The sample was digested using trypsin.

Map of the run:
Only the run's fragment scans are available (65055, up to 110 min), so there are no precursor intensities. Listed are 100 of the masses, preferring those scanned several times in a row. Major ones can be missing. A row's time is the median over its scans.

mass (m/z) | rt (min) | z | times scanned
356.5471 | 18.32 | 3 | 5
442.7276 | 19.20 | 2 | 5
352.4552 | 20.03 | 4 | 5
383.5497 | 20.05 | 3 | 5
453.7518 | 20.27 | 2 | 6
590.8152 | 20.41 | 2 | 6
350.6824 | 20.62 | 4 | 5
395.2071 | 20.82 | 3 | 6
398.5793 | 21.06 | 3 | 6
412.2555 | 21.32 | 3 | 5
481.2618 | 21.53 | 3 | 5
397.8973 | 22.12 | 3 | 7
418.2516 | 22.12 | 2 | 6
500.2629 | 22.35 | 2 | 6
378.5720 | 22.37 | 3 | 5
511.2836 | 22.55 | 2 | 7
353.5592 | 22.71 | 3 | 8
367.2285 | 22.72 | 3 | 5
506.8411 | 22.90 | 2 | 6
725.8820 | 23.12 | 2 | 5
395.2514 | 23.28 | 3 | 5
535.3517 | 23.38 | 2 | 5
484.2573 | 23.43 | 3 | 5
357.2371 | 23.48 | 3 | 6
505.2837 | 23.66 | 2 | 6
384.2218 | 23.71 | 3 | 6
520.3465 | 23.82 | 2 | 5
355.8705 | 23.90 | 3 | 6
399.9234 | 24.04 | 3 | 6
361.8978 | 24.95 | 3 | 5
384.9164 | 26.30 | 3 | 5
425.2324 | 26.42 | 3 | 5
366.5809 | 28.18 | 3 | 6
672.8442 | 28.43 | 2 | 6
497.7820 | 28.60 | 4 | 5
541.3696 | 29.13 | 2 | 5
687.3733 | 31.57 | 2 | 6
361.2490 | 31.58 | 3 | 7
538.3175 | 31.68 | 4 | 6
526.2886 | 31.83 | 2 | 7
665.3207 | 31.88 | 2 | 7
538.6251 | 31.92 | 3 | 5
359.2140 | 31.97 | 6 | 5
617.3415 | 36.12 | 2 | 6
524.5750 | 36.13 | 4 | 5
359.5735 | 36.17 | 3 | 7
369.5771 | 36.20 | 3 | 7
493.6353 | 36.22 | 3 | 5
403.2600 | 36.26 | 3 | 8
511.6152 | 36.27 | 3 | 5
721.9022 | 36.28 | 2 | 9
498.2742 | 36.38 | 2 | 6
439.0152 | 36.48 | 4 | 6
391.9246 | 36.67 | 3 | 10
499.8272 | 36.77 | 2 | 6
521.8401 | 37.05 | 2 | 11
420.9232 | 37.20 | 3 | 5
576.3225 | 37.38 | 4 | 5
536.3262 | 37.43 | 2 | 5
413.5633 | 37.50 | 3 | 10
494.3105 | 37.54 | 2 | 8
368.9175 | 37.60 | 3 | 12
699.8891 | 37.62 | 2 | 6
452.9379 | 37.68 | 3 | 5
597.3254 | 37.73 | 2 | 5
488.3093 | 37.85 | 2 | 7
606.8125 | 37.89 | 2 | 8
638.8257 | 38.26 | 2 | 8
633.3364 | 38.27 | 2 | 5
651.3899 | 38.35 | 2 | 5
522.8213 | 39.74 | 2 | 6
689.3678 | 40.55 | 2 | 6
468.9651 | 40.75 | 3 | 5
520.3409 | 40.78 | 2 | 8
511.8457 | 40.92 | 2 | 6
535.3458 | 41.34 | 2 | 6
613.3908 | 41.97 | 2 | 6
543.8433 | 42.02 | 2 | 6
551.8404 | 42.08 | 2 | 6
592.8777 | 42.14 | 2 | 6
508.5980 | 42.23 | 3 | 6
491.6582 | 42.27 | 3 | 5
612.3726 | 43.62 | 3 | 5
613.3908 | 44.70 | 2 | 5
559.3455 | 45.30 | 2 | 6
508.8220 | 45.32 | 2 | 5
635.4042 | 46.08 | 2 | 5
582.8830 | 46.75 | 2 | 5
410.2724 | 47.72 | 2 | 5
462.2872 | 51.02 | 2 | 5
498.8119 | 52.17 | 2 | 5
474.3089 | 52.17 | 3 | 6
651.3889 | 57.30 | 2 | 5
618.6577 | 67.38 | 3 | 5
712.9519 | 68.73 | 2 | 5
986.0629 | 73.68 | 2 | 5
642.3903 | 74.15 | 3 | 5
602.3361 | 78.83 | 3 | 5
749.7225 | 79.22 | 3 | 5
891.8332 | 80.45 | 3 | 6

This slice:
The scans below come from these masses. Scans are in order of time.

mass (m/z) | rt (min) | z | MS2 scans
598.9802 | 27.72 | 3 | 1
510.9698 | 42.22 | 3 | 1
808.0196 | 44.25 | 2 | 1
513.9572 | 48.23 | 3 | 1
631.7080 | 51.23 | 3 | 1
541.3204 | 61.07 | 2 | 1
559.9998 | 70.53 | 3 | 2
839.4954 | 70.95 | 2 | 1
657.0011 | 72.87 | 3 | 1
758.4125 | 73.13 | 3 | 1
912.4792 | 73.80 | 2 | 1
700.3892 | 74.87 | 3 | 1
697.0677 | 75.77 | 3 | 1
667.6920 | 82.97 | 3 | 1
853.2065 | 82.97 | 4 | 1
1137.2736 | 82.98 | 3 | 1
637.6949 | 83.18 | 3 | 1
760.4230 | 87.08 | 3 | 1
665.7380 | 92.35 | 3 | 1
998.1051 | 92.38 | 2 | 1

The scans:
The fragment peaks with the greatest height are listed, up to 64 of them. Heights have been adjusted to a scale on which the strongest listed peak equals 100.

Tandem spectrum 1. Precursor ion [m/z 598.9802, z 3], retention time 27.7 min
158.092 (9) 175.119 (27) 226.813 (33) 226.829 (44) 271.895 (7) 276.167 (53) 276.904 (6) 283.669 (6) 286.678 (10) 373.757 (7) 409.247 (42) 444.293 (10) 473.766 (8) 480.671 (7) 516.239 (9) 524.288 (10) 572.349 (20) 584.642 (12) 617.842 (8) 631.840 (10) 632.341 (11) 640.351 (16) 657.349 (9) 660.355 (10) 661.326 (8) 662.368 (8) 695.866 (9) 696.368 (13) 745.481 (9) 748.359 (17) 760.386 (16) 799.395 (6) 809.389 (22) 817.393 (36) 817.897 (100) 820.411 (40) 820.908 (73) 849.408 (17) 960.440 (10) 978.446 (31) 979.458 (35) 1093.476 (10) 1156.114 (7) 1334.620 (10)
Best hit: [TMTpro]-RQLDETSQQETR
Probability correct: 99%
Ions assigned:
ion	m/z
y(1)-17	158.09
y(1)	175.12
y(2)	276.17
b(2)-17^2+	286.68
b(4)^2+	409.25
b(5)^2+	473.77
y(4)-17	516.24
b(6)^2+	524.29
b(2)-17	572.35
b(8)^2+	631.84
b(8)^2+ iso1	632.34
y(5)	661.33
b(9)^2+	695.87
b(9)^2+ iso1	696.37
y(6)	748.36
b(10)^2+	760.39
y(7)	849.41
y(8)-18	960.44
y(8)	978.45
y(8) iso1	979.46
y(9)	1093.48
y(11)	1334.62

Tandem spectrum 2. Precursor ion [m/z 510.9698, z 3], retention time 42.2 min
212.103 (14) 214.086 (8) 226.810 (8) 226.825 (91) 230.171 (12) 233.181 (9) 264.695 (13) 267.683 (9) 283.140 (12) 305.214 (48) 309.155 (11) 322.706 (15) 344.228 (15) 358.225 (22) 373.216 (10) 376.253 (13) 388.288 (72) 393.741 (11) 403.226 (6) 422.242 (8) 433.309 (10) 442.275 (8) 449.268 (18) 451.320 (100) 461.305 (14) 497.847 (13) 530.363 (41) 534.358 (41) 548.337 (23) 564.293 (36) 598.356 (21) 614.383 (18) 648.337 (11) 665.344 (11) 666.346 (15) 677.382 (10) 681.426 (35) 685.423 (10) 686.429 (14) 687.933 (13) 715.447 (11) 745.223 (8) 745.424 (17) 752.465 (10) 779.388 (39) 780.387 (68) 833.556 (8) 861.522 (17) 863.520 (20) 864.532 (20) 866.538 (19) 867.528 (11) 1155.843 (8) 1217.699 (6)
Best hit: K[TMTpro]PNAAFM[Oxidation]K[TMTpro]
Probability correct: 80%
Other candidates: [TMTpro]-KPNAAFM[Oxidation]K[TMTpro] (5%)
The site of the modification is ambiguous.
Ions assigned (top candidate):
ion	m/z
int. PNA	283.14
whole tag	305.21
b(3)^2+	322.71
b(4)^2+	358.23
y(3)^2+	373.22
b(5)^2+	393.74
y(1)-18	433.31
y(1)	451.32
b(2)	530.36
y(2)-64	534.36
y(2)	598.36
y(3)-64	681.43
b(4)	715.45
y(3)	745.42
y(4)-64	752.47

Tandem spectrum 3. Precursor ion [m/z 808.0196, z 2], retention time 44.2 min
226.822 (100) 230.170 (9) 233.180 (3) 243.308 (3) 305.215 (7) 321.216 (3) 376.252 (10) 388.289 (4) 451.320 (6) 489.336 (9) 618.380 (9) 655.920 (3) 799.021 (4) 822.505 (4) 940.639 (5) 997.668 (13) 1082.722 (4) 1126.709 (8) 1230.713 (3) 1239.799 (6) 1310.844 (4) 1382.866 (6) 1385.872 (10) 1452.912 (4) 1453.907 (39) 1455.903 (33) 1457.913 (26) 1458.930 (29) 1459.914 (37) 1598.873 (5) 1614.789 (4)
Best hit: [TMTpro]-ALEGGK[TMTpro]K[TMTpro]
Probability correct: 99%
Ions assigned:
ion	m/z
whole tag	305.22
b(1)	376.25
y(1)	451.32
b(2)	489.34
b(3)	618.38
parent-18^2+	799.02
y(3)	940.64
y(4)	997.67
y(5)	1126.71
y(6)	1239.80

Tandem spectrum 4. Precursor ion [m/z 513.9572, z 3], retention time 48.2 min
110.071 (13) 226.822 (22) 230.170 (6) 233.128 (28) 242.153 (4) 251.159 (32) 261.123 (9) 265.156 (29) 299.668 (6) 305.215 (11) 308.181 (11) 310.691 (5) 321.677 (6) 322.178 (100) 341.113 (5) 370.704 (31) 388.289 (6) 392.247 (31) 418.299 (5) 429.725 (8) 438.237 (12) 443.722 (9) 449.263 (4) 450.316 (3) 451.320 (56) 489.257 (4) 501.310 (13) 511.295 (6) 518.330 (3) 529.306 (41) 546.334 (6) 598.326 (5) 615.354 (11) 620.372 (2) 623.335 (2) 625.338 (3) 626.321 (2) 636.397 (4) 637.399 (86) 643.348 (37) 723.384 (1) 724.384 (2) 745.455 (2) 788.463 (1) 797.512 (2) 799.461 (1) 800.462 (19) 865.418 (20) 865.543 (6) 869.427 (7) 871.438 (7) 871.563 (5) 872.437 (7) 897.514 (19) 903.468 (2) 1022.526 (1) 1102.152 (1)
Best hit: [TMTpro]-SHNPYWK[TMTpro]
Probability correct: 99%
Ions assigned:
ion	m/z
imm(H)	110.07
int. PY-28	233.13
int. PY	261.12
b(2)^2+	265.16
whole tag	305.22
y(2)-17^2+	310.69
b(3)^2+	322.18
b(4)^2+	370.70
b(1)	392.25
b(5)-17^2+	443.72
y(4)^2+	449.26
y(1)	451.32
a(2)	501.31
b(2)-18	511.30
b(2)	529.31
a(3)	615.35
y(2)-17	620.37
b(3)-18	625.34
b(3)-17	626.32
y(2)	637.40
b(3)	643.35
y(3)	800.46
y(4)	897.51
b(5)	903.47

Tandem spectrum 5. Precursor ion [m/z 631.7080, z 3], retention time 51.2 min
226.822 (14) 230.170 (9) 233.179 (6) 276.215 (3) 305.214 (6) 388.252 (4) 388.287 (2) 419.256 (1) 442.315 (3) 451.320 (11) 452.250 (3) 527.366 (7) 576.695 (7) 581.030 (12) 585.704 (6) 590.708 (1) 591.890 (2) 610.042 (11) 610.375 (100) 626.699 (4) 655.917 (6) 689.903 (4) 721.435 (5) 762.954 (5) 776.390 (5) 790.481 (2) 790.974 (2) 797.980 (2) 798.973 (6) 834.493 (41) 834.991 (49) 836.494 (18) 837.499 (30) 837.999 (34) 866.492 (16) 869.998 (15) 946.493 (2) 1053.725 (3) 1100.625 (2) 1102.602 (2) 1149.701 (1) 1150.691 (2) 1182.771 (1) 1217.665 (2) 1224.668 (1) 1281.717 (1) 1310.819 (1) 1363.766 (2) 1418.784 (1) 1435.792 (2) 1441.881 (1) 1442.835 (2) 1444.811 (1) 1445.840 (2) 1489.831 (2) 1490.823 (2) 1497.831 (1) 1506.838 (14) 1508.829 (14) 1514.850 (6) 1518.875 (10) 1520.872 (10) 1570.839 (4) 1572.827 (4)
Best hit: [TMTpro]-M[Oxidation]MGAEGLK[TMTpro]K[TMTpro]
Probability correct: 90%
Ions assigned:
ion	m/z
whole tag	305.21
y(2)^2+	442.32
y(1)	451.32
b(1)	452.25
y(4)^2+	527.37
y(5)^2+	591.89
parent-64^3+	610.38
y(7)^2+	655.92
y(8)^2+	721.44
b(5)-64	776.39
b(7)-64	946.49
y(4)	1053.73
y(5)	1182.77
y(7)	1310.82
y(8)	1441.88

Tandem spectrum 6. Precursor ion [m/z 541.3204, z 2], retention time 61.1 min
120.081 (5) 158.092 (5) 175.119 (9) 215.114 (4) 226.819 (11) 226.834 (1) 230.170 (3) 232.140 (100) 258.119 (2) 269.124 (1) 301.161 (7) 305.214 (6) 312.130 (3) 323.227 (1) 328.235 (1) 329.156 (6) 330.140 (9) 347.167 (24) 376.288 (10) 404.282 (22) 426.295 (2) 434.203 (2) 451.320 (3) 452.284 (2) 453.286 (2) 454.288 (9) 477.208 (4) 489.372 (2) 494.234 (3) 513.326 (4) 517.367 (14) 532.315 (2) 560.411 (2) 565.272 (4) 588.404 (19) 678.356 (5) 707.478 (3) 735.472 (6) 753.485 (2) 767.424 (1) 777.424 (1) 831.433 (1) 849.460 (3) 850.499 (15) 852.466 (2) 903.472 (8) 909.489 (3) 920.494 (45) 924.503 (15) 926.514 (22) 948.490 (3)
Best hit: [TMTpro]-VIAFN[Deamidated]GR
Probability correct: 99%
Ions assigned:
ion	m/z
imm(F)	120.08
y(1)-17	158.09
y(1)	175.12
y(2)-17	215.11
y(2)	232.14
whole tag	305.21
y(3)-18	329.16
y(3)-17	330.14
y(3)	347.17
a(1)	376.29
b(1)	404.28
y(4)-17	477.21
a(2)	489.37
y(4)	494.23
b(2)	517.37
parent-18^2+	532.32
a(3)	560.41
y(5)	565.27
b(3)	588.40
y(6)	678.36
a(4)	707.48
b(4)	735.47
b(5)	850.50

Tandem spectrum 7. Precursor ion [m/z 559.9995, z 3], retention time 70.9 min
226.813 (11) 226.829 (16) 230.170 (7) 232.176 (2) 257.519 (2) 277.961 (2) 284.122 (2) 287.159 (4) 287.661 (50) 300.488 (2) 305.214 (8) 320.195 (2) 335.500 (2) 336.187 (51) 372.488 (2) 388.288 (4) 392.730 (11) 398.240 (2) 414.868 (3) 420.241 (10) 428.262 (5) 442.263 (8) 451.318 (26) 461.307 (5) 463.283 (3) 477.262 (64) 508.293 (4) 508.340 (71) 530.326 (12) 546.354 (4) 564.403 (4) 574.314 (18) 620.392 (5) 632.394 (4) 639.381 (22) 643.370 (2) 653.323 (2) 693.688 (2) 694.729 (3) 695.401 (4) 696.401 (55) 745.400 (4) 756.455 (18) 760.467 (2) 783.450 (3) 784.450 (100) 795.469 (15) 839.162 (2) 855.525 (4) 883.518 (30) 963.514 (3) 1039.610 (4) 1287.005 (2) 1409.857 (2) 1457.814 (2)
Best hit: [TMTpro]-DGPPLVVGMGK[TMTpro]
Probability correct: 99%
Ions assigned:
ion	m/z
whole tag	305.21
y(3)^2+	320.20
y(5)^2+	398.24
b(1)	420.24
y(1)	451.32
b(2)	477.26
y(2)	508.34
b(3)	574.31
y(3)	639.38
y(4)	696.40
a(5)	756.46
b(5)	784.45
y(5)	795.47
a(6)	855.53
b(6)	883.52
b(8)	1039.61

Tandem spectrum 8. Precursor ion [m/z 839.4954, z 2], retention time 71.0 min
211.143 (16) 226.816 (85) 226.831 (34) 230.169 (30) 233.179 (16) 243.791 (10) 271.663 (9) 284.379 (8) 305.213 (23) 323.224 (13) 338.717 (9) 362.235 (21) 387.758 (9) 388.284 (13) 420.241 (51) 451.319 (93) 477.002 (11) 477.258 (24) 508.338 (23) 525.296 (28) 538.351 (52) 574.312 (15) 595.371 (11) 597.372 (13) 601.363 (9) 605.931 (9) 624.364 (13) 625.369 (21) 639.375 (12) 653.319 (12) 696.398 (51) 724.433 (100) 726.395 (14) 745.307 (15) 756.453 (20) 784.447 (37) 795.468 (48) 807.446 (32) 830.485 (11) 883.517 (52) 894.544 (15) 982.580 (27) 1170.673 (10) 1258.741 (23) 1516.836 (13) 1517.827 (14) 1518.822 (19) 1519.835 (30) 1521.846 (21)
Same neutral mass as scan 7, at another charge and at about the same time. The peaks in common include that scan's b(3), b(5), b(6), y(1), y(2), y(3), y(4) and y(5).
Best hit: [TMTpro]-DGPPLVVGMGK[TMTpro]
Probability correct: 99%
Ions assigned:
ion	m/z
int. PL	211.14
whole tag	305.21
b(1)	420.24
y(1)	451.32
b(2)	477.26
y(2)	508.34
b(3)	574.31
y(9)^2+	601.36
y(3)	639.38
y(4)	696.40
a(5)	756.45
b(5)	784.45
y(5)	795.47
parent-18^2+	830.49
b(6)	883.52
y(6)	894.54
b(7)	982.58
y(10)	1258.74

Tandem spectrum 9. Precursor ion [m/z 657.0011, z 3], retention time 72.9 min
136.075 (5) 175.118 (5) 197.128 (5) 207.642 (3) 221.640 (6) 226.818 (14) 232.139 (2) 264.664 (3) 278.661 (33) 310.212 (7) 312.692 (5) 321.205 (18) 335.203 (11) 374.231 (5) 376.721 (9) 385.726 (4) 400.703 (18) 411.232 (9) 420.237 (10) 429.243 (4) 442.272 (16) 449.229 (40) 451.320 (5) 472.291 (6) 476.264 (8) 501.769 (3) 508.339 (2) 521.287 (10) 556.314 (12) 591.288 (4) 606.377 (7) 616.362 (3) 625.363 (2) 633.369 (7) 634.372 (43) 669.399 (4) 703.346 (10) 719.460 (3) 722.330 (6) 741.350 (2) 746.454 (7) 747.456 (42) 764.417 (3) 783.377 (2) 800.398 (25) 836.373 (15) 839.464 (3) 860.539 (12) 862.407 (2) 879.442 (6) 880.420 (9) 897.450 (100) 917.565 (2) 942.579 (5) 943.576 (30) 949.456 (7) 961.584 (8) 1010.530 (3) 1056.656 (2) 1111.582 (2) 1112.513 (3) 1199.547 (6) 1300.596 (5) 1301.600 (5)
Best hit: [TMTpro]-HNITSYINMDMIGR
Probability correct: 99%
Ions assigned:
ion	m/z
imm(Y)	136.08
y(1)	175.12
b(1)^2+	221.64
y(2)	232.14
b(2)^2+	278.66
b(3)^2+	335.20
b(4)-18^2+	376.72
b(4)^2+	385.73
b(5)-18^2+	420.24
b(5)^2+	429.24
b(1)	442.27
y(4)	476.26
b(6)-18^2+	501.77
b(2)	556.31
y(5)	591.29
b(3)	669.40
y(6)	722.33
y(7)	836.37
b(5)-18	839.46
y(8)	949.46
y(9)	1112.51
y(10)	1199.55
y(11)	1300.60
y(11) iso1	1301.60
Another precursor seems to contribute: [TMTpro]-ESILLTIPPGSQAGQR (3+), giving b(2) 521.29, b(3) 634.37, y(7) 703.35, b(4) 747.46, y(8) 800.40, b(5) 860.54, y(9) 897.45, b(6) 961.58, y(10) 1010.53, y(11) 1111.58

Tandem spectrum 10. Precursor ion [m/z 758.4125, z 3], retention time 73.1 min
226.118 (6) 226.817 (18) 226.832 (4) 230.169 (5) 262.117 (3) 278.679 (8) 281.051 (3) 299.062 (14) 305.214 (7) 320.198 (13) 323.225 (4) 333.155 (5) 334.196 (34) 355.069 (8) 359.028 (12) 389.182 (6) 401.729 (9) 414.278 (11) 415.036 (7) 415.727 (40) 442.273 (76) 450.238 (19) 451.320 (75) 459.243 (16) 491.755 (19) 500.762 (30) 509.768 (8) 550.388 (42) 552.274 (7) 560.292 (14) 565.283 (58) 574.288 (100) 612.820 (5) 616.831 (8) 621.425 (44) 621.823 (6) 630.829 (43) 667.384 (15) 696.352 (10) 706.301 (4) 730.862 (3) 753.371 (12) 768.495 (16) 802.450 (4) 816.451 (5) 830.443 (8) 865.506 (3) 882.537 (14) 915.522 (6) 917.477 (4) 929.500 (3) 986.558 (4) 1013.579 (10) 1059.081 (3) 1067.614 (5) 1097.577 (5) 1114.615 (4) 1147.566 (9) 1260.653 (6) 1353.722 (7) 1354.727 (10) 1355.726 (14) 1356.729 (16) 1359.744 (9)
Best hit: [TMTpro]-HPQYSTELMNFAVK[TMTpro]
Probability correct: 99%
Ions assigned:
ion	m/z
int. PQ	226.12
int. NF	262.12
whole tag	305.21
int. NFA	333.16
b(3)^2+	334.20
int. PQY	389.18
a(1)	414.28
b(4)^2+	415.73
b(1)	442.27
b(5)-18^2+	450.24
y(1)	451.32
b(5)^2+	459.24
b(6)-18^2+	500.76
b(6)^2+	509.77
y(2)	550.39
b(7)-18^2+	565.28
b(7)^2+	574.29
y(3)	621.43
b(8)-18^2+	621.82
b(8)^2+	630.83
b(3)	667.38
b(9)^2+	696.35
int. PQYSTE	706.30
b(10)^2+	753.37
y(4)	768.50
a(4)	802.45
b(4)	830.44
y(5)-17	865.51
y(5)	882.54
b(5)	917.48
y(6)	1013.58
b(7)	1147.57
b(8)	1260.65

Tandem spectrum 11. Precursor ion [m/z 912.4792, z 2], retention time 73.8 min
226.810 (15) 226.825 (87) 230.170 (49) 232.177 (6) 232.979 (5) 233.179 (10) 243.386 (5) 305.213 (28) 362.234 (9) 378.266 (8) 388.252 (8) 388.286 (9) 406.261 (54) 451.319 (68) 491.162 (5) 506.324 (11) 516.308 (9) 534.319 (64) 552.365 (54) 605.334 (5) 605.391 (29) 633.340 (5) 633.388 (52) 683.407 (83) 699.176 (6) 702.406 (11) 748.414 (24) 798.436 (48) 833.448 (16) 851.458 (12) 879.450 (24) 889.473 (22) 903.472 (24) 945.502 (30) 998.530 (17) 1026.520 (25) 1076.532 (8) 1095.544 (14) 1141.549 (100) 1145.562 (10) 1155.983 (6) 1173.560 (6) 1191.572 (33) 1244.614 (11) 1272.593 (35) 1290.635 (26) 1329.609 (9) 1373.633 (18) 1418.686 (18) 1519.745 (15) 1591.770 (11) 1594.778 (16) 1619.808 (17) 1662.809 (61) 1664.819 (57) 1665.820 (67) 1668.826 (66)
Best hit: [TMTpro]-TEEQYWMTK[TMTpro]
Probability correct: 35%
Ions assigned:
ion	m/z
whole tag	305.21
a(1)	378.27
b(1)	406.26
y(1)	451.32
y(2)	552.37
y(3)	683.41
parent-18^2+	903.47
b(6)	1141.55
b(7)	1272.59
b(8)	1373.63
y(8)	1418.69

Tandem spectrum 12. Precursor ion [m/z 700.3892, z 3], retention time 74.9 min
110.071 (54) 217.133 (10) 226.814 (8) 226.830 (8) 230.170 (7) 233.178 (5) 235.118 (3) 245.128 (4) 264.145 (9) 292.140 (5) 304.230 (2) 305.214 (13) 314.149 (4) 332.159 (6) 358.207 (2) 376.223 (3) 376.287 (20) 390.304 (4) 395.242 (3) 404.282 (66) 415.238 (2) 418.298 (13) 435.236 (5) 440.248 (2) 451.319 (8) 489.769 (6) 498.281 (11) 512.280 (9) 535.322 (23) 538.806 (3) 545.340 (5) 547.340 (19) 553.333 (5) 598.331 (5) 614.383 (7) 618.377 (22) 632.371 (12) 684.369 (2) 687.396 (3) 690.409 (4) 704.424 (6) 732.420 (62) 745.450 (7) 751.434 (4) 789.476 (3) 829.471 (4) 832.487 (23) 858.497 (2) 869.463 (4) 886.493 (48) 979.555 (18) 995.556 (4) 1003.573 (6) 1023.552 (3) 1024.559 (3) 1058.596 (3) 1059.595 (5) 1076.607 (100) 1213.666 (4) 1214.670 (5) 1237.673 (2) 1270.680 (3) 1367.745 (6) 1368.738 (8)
Best hit: [TMTpro]-IEANPGHPFSISGLSIR
Probability correct: 99%
Ions assigned:
ion	m/z
imm(H)	110.07
int. PF-28	217.13
int. HP	235.12
int. PF	245.13
int. PGH	292.14
whole tag	305.21
int. PFS-18	314.15
int. PFS	332.16
y(3)-17	358.21
a(1)	390.30
b(1)	418.30
b(7)^2+	512.28
y(10)^2+	538.81
y(5)	545.34
b(2)	547.34
y(11)-18^2+	598.33
b(3)	618.38
y(6)	632.37
y(13)^2+	684.37
a(4)	704.42
b(4)	732.42
y(7)	745.45
b(5)	829.47
y(8)	832.49
a(6)	858.50
b(6)-17	869.46
b(6)	886.49
y(9)	979.56
a(7)	995.56
b(7)	1023.55
b(7) iso1	1024.56
y(10)-18	1058.60
y(10)	1076.61
y(11)	1213.67
y(11) iso1	1214.67
y(12)	1270.68
y(13)	1367.75
y(13) iso1	1368.74

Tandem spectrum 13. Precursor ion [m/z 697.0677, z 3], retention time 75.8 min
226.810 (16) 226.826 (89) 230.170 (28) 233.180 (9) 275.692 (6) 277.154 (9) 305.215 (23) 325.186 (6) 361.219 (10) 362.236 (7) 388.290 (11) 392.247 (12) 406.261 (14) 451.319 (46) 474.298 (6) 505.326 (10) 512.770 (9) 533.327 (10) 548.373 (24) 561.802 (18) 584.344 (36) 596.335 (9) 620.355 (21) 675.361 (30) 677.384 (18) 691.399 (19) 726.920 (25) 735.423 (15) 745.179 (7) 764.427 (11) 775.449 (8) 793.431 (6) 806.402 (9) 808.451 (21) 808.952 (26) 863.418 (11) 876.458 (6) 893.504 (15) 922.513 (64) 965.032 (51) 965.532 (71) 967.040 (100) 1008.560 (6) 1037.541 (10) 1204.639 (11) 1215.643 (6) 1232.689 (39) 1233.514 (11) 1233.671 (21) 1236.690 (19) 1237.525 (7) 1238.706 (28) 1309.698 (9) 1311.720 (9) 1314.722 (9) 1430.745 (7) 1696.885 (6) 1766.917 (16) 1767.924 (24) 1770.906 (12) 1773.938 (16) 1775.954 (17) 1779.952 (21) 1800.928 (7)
Best hit: [TMTpro]-TVDK[TMTpro]DWVYIVSR
Probability correct: 99%
Ions assigned:
ion	m/z
whole tag	305.22
y(3)	361.22
b(1)	406.26
y(4)	474.30
b(2)	505.33
b(5)^2+	584.34
b(3)	620.36
b(6)^2+	677.38
parent-17^3+	691.40
b(7)^2+	726.92
y(9)^2+	735.42
b(8)^2+	808.45
b(8)^2+ iso1	808.95
y(7)	922.51
y(8)	1037.54

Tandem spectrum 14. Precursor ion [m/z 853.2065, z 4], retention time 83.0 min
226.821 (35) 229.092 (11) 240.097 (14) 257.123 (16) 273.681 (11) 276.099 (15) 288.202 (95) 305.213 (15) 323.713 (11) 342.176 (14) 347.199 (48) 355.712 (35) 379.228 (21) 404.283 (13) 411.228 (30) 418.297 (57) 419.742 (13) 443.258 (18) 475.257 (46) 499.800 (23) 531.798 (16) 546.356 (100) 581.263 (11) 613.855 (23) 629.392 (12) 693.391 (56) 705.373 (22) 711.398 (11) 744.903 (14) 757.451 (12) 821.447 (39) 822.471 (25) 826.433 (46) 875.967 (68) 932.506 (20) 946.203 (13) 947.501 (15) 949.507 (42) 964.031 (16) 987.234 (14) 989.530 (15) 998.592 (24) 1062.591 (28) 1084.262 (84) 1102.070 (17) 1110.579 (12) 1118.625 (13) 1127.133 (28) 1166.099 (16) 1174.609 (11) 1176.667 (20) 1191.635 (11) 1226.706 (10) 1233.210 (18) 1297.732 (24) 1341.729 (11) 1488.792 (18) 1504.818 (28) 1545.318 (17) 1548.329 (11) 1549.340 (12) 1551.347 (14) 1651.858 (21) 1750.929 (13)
Best hit: [TMTpro]-LQM[Oxidation]QQLQQNNIVYFDLDK[TMTpro]YDIR
Probability correct: 99%
Ions assigned:
ion	m/z
int. NN	229.09
int. QQ	257.12
int. QM[Oxidation]	276.10
y(2)	288.20
whole tag	305.21
int. NNI	342.18
b(1)	418.30
y(5)^2+	499.80
b(2)	546.36
y(7)^2+	613.86
b(3)-64	629.39
b(3)	693.39
int. DK[TMTpro]Y	711.40
y(9)^2+	744.90
b(4)-64	757.45
b(4)	821.45
y(10)^2+	826.43
y(11)^2+	875.97
y(12)^2+	932.51
b(5)	949.51
y(13)^2+	989.53
y(5)	998.59
b(6)	1062.59
y(15)-17^2+	1102.07
y(15)^2+	1110.58
y(16)-17^2+	1166.10
y(16)^2+	1174.61
y(7)	1226.71
y(8)	1341.73
y(9)	1488.79
y(10)	1651.86
y(11)	1750.93

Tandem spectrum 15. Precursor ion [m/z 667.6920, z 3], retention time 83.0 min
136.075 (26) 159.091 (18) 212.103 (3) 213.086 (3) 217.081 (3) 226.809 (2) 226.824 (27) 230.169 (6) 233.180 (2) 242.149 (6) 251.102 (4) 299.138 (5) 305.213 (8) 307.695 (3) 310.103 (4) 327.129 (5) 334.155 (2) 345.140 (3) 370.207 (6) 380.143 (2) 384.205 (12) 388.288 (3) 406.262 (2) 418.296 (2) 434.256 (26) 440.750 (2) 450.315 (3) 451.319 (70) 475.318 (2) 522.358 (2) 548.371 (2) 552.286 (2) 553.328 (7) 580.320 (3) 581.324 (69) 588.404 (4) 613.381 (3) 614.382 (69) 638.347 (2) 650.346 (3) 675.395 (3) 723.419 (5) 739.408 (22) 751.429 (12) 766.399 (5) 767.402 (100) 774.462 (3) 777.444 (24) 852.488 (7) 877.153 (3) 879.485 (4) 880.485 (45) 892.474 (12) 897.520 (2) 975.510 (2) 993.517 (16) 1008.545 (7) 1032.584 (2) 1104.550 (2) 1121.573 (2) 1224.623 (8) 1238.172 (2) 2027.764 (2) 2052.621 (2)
Best hit: [TMTpro]-EFWLQTDYYK[TMTpro]
Probability correct: 99%
Ions assigned:
ion	m/z
imm(Y)	136.08
imm(W)	159.09
int. TD	217.08
int. LQ	242.15
whole tag	305.21
y(2)^2+	307.70
int. QTD-18	327.13
int. FW	334.16
int. QTD	345.14
int. TDY	380.14
a(1)	406.26
b(1)	434.26
y(1)	451.32
y(6)-18^2+	552.29
a(2)	553.33
b(2)	581.32
y(2)	614.38
a(3)	739.41
b(3)	767.40
y(3)	777.44
a(4)	852.49
b(4)	880.49
y(4)	892.47
y(5)-18	975.51
y(5)	993.52
b(5)	1008.55
y(6)-17	1104.55
y(6)	1121.57
b(7)	1224.62

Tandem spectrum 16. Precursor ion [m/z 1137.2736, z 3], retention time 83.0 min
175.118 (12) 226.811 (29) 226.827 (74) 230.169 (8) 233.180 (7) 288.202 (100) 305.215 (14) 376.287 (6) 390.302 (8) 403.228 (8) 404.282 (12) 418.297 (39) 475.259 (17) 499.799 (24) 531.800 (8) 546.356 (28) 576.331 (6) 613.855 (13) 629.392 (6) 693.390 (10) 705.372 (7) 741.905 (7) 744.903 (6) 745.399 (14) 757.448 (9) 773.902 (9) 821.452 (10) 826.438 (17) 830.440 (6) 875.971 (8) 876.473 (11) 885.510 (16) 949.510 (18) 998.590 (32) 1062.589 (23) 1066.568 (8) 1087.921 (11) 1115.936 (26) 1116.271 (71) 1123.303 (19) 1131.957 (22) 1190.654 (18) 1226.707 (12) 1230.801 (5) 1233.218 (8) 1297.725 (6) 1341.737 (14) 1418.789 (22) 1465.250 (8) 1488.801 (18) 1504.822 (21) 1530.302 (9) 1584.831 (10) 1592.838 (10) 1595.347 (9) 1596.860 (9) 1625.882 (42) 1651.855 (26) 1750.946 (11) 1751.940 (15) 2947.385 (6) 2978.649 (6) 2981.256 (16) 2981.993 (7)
Same neutral mass as scan 14, in a different charge state and at about the same time. The peaks in common include scan 14's y(7)^2+, y(8), y(9), y(9)^2+, y(10), y(10)^2+, y(11) and y(11)^2+.
Best hit: [TMTpro]-LQM[Oxidation]QQLQQNNIVYFDLDK[TMTpro]YDIR
Probability correct: 99%
Ions assigned:
ion	m/z
y(1)	175.12
y(2)	288.20
whole tag	305.22
a(1)	390.30
y(3)	403.23
b(1)	418.30
y(5)^2+	499.80
b(2)	546.36
y(7)^2+	613.86
b(3)-64	629.39
b(3)	693.39
y(9)^2+	744.90
b(4)-64	757.45
b(4)	821.45
y(10)^2+	826.44
y(11)^2+	875.97
y(11)^2+ iso1	876.47
b(5)-64	885.51
b(5)	949.51
y(5)	998.59
b(6)	1062.59
parent-64^3+	1115.94
parent-64^3+ iso1	1116.27
b(7)	1190.65
y(7)	1226.71
y(8)	1341.74
y(9)	1488.80
y(10)	1651.86
y(11)	1750.95
y(11) iso1	1751.94

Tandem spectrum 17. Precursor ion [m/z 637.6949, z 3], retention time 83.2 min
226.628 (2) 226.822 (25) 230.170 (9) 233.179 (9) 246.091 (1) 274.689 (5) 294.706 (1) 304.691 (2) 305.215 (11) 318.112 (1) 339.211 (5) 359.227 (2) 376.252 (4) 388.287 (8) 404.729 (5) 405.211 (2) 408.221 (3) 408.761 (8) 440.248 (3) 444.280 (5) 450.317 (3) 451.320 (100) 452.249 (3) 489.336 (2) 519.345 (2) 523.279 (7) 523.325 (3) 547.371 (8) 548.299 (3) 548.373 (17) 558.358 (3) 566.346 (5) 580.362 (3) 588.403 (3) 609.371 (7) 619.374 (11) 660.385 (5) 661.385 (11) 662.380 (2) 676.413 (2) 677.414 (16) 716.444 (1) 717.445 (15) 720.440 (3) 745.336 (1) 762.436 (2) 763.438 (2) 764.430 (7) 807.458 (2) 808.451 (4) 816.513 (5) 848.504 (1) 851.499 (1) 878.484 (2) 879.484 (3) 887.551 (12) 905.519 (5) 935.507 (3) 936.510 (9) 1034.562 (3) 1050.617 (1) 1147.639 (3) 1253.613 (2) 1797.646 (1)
Best hit: [TMTpro]-M[Oxidation]ALQLEGQTALLFR
Probability correct: 90%
Ions assigned:
ion	m/z
whole tag	305.22
b(1)	452.25
y(6)	720.44
b(4)	764.43
y(7)	848.50
y(8)	905.52
y(9)	1034.56
y(10)	1147.64
Another precursor seems to contribute: [TMTpro]-IAVEVAYALPEK[TMTpro] (3+), giving y(1) 451.32, b(2) 489.34, y(2) 580.36, b(3) 588.40, y(3) 677.41, b(4) 717.45, b(5) 816.51, b(6) 887.55, b(7) 1050.62

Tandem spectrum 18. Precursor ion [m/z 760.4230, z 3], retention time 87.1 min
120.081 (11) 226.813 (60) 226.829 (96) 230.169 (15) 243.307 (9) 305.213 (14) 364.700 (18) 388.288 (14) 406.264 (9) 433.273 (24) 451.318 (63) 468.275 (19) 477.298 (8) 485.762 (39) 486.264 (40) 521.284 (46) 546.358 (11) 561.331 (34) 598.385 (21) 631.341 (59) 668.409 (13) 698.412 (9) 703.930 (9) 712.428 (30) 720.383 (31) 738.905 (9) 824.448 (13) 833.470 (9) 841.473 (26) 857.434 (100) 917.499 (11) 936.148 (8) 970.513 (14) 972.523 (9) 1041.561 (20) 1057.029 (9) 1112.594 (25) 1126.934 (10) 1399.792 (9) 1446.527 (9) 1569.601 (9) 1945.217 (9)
Best hit: [TMTpro]-YYPELAALNVENFK[TMTpro]
Probability correct: 99%
Ions assigned:
ion	m/z
imm(F)	120.08
whole tag	305.21
y(1)	451.32
b(1)	468.28
y(2)	598.39
b(2)	631.34
y(3)	712.43
y(4)-17	824.45
y(4)	841.47
b(4)	857.43
b(5)	970.51
b(6)	1041.56
b(7)	1112.59

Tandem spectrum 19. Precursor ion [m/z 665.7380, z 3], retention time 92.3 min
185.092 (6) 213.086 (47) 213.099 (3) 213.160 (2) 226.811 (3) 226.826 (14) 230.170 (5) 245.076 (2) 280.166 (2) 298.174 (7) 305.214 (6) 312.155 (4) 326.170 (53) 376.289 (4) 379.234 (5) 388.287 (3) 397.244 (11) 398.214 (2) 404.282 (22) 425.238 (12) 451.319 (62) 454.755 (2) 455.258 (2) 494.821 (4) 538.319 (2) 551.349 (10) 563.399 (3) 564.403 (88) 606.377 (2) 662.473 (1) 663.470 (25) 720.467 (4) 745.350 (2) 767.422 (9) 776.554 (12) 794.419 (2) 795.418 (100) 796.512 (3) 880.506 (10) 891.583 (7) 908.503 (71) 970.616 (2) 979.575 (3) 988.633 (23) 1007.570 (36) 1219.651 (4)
Best hit: [TMTpro]-VFDEIVPDLVLK[TMTpro]
Probability correct: 99%
Ions assigned:
ion	m/z
int. PD-28	185.09
int. PD	213.09
int. IV	213.16
int. DE	245.08
whole tag	305.21
int. VPD	312.16
int. PDL	326.17
a(1)	376.29
b(1)	404.28
int. IVPD	425.24
y(1)	451.32
y(6)^2+	494.82
int. PDLVL	538.32
b(2)	551.35
y(2)	564.40
y(3)	663.47
a(4)	767.42
y(4)	776.55
b(4)	795.42
a(5)	880.51
y(5)	891.58
b(5)	908.50
y(6)-18	970.62
a(6)	979.58
y(6)	988.63
b(6)	1007.57
b(8)	1219.65

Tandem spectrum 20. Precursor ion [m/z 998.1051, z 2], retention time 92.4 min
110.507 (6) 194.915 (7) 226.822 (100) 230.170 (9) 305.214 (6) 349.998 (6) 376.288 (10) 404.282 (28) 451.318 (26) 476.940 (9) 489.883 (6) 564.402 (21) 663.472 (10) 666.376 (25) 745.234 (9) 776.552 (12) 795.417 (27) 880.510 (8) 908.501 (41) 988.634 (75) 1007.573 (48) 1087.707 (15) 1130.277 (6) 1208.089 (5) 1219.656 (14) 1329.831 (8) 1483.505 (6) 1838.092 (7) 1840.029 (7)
Same neutral mass as scan 19, in a different charge state and at about the same time. Shared peaks include that scan's b(5), b(6), b(8), y(1), y(2), y(3), y(4) and y(6).
Best hit: [TMTpro]-VFDEIVPDLVLK[TMTpro]
Probability correct: 99%
Ions assigned:
ion	m/z
whole tag	305.21
a(1)	376.29
b(1)	404.28
y(1)	451.32
y(2)	564.40
y(3)	663.47
b(3)	666.38
y(4)	776.55
b(4)	795.42
a(5)	880.51
b(5)	908.50
y(6)	988.63
b(6)	1007.57
y(7)	1087.71
b(8)	1219.66
y(9)	1329.83

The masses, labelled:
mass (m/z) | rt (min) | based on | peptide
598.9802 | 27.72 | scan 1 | [TMTpro]-RQLDETSQQETR
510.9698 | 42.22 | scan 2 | K[TMTpro]PNAAFM[Oxidation]K[TMTpro] (site uncertain)
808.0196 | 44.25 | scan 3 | [TMTpro]-ALEGGK[TMTpro]K[TMTpro]
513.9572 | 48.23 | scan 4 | [TMTpro]-SHNPYWK[TMTpro]
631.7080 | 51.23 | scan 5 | [TMTpro]-M[Oxidation]MGAEGLK[TMTpro]K[TMTpro]
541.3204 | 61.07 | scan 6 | [TMTpro]-VIAFN[Deamidated]GR
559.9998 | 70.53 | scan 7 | [TMTpro]-DGPPLVVGMGK[TMTpro]
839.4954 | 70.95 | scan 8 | [TMTpro]-DGPPLVVGMGK[TMTpro]
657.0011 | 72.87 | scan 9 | [TMTpro]-HNITSYINMDMIGR
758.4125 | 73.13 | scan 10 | [TMTpro]-HPQYSTELMNFAVK[TMTpro]
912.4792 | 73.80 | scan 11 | [TMTpro]-TEEQYWMTK[TMTpro] (only a guess)
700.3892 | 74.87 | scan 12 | [TMTpro]-IEANPGHPFSISGLSIR
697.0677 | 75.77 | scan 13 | [TMTpro]-TVDK[TMTpro]DWVYIVSR
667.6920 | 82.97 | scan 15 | [TMTpro]-EFWLQTDYYK[TMTpro]
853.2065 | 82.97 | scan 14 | [TMTpro]-LQM[Oxidation]QQLQQNNIVYFDLDK[TMTpro]YDIR
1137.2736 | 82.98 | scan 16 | [TMTpro]-LQM[Oxidation]QQLQQNNIVYFDLDK[TMTpro]YDIR
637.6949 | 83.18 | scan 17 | [TMTpro]-M[Oxidation]ALQLEGQTALLFR
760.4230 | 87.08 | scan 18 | [TMTpro]-YYPELAALNVENFK[TMTpro]
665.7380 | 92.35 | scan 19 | [TMTpro]-VFDEIVPDLVLK[TMTpro]
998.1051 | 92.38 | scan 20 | [TMTpro]-VFDEIVPDLVLK[TMTpro]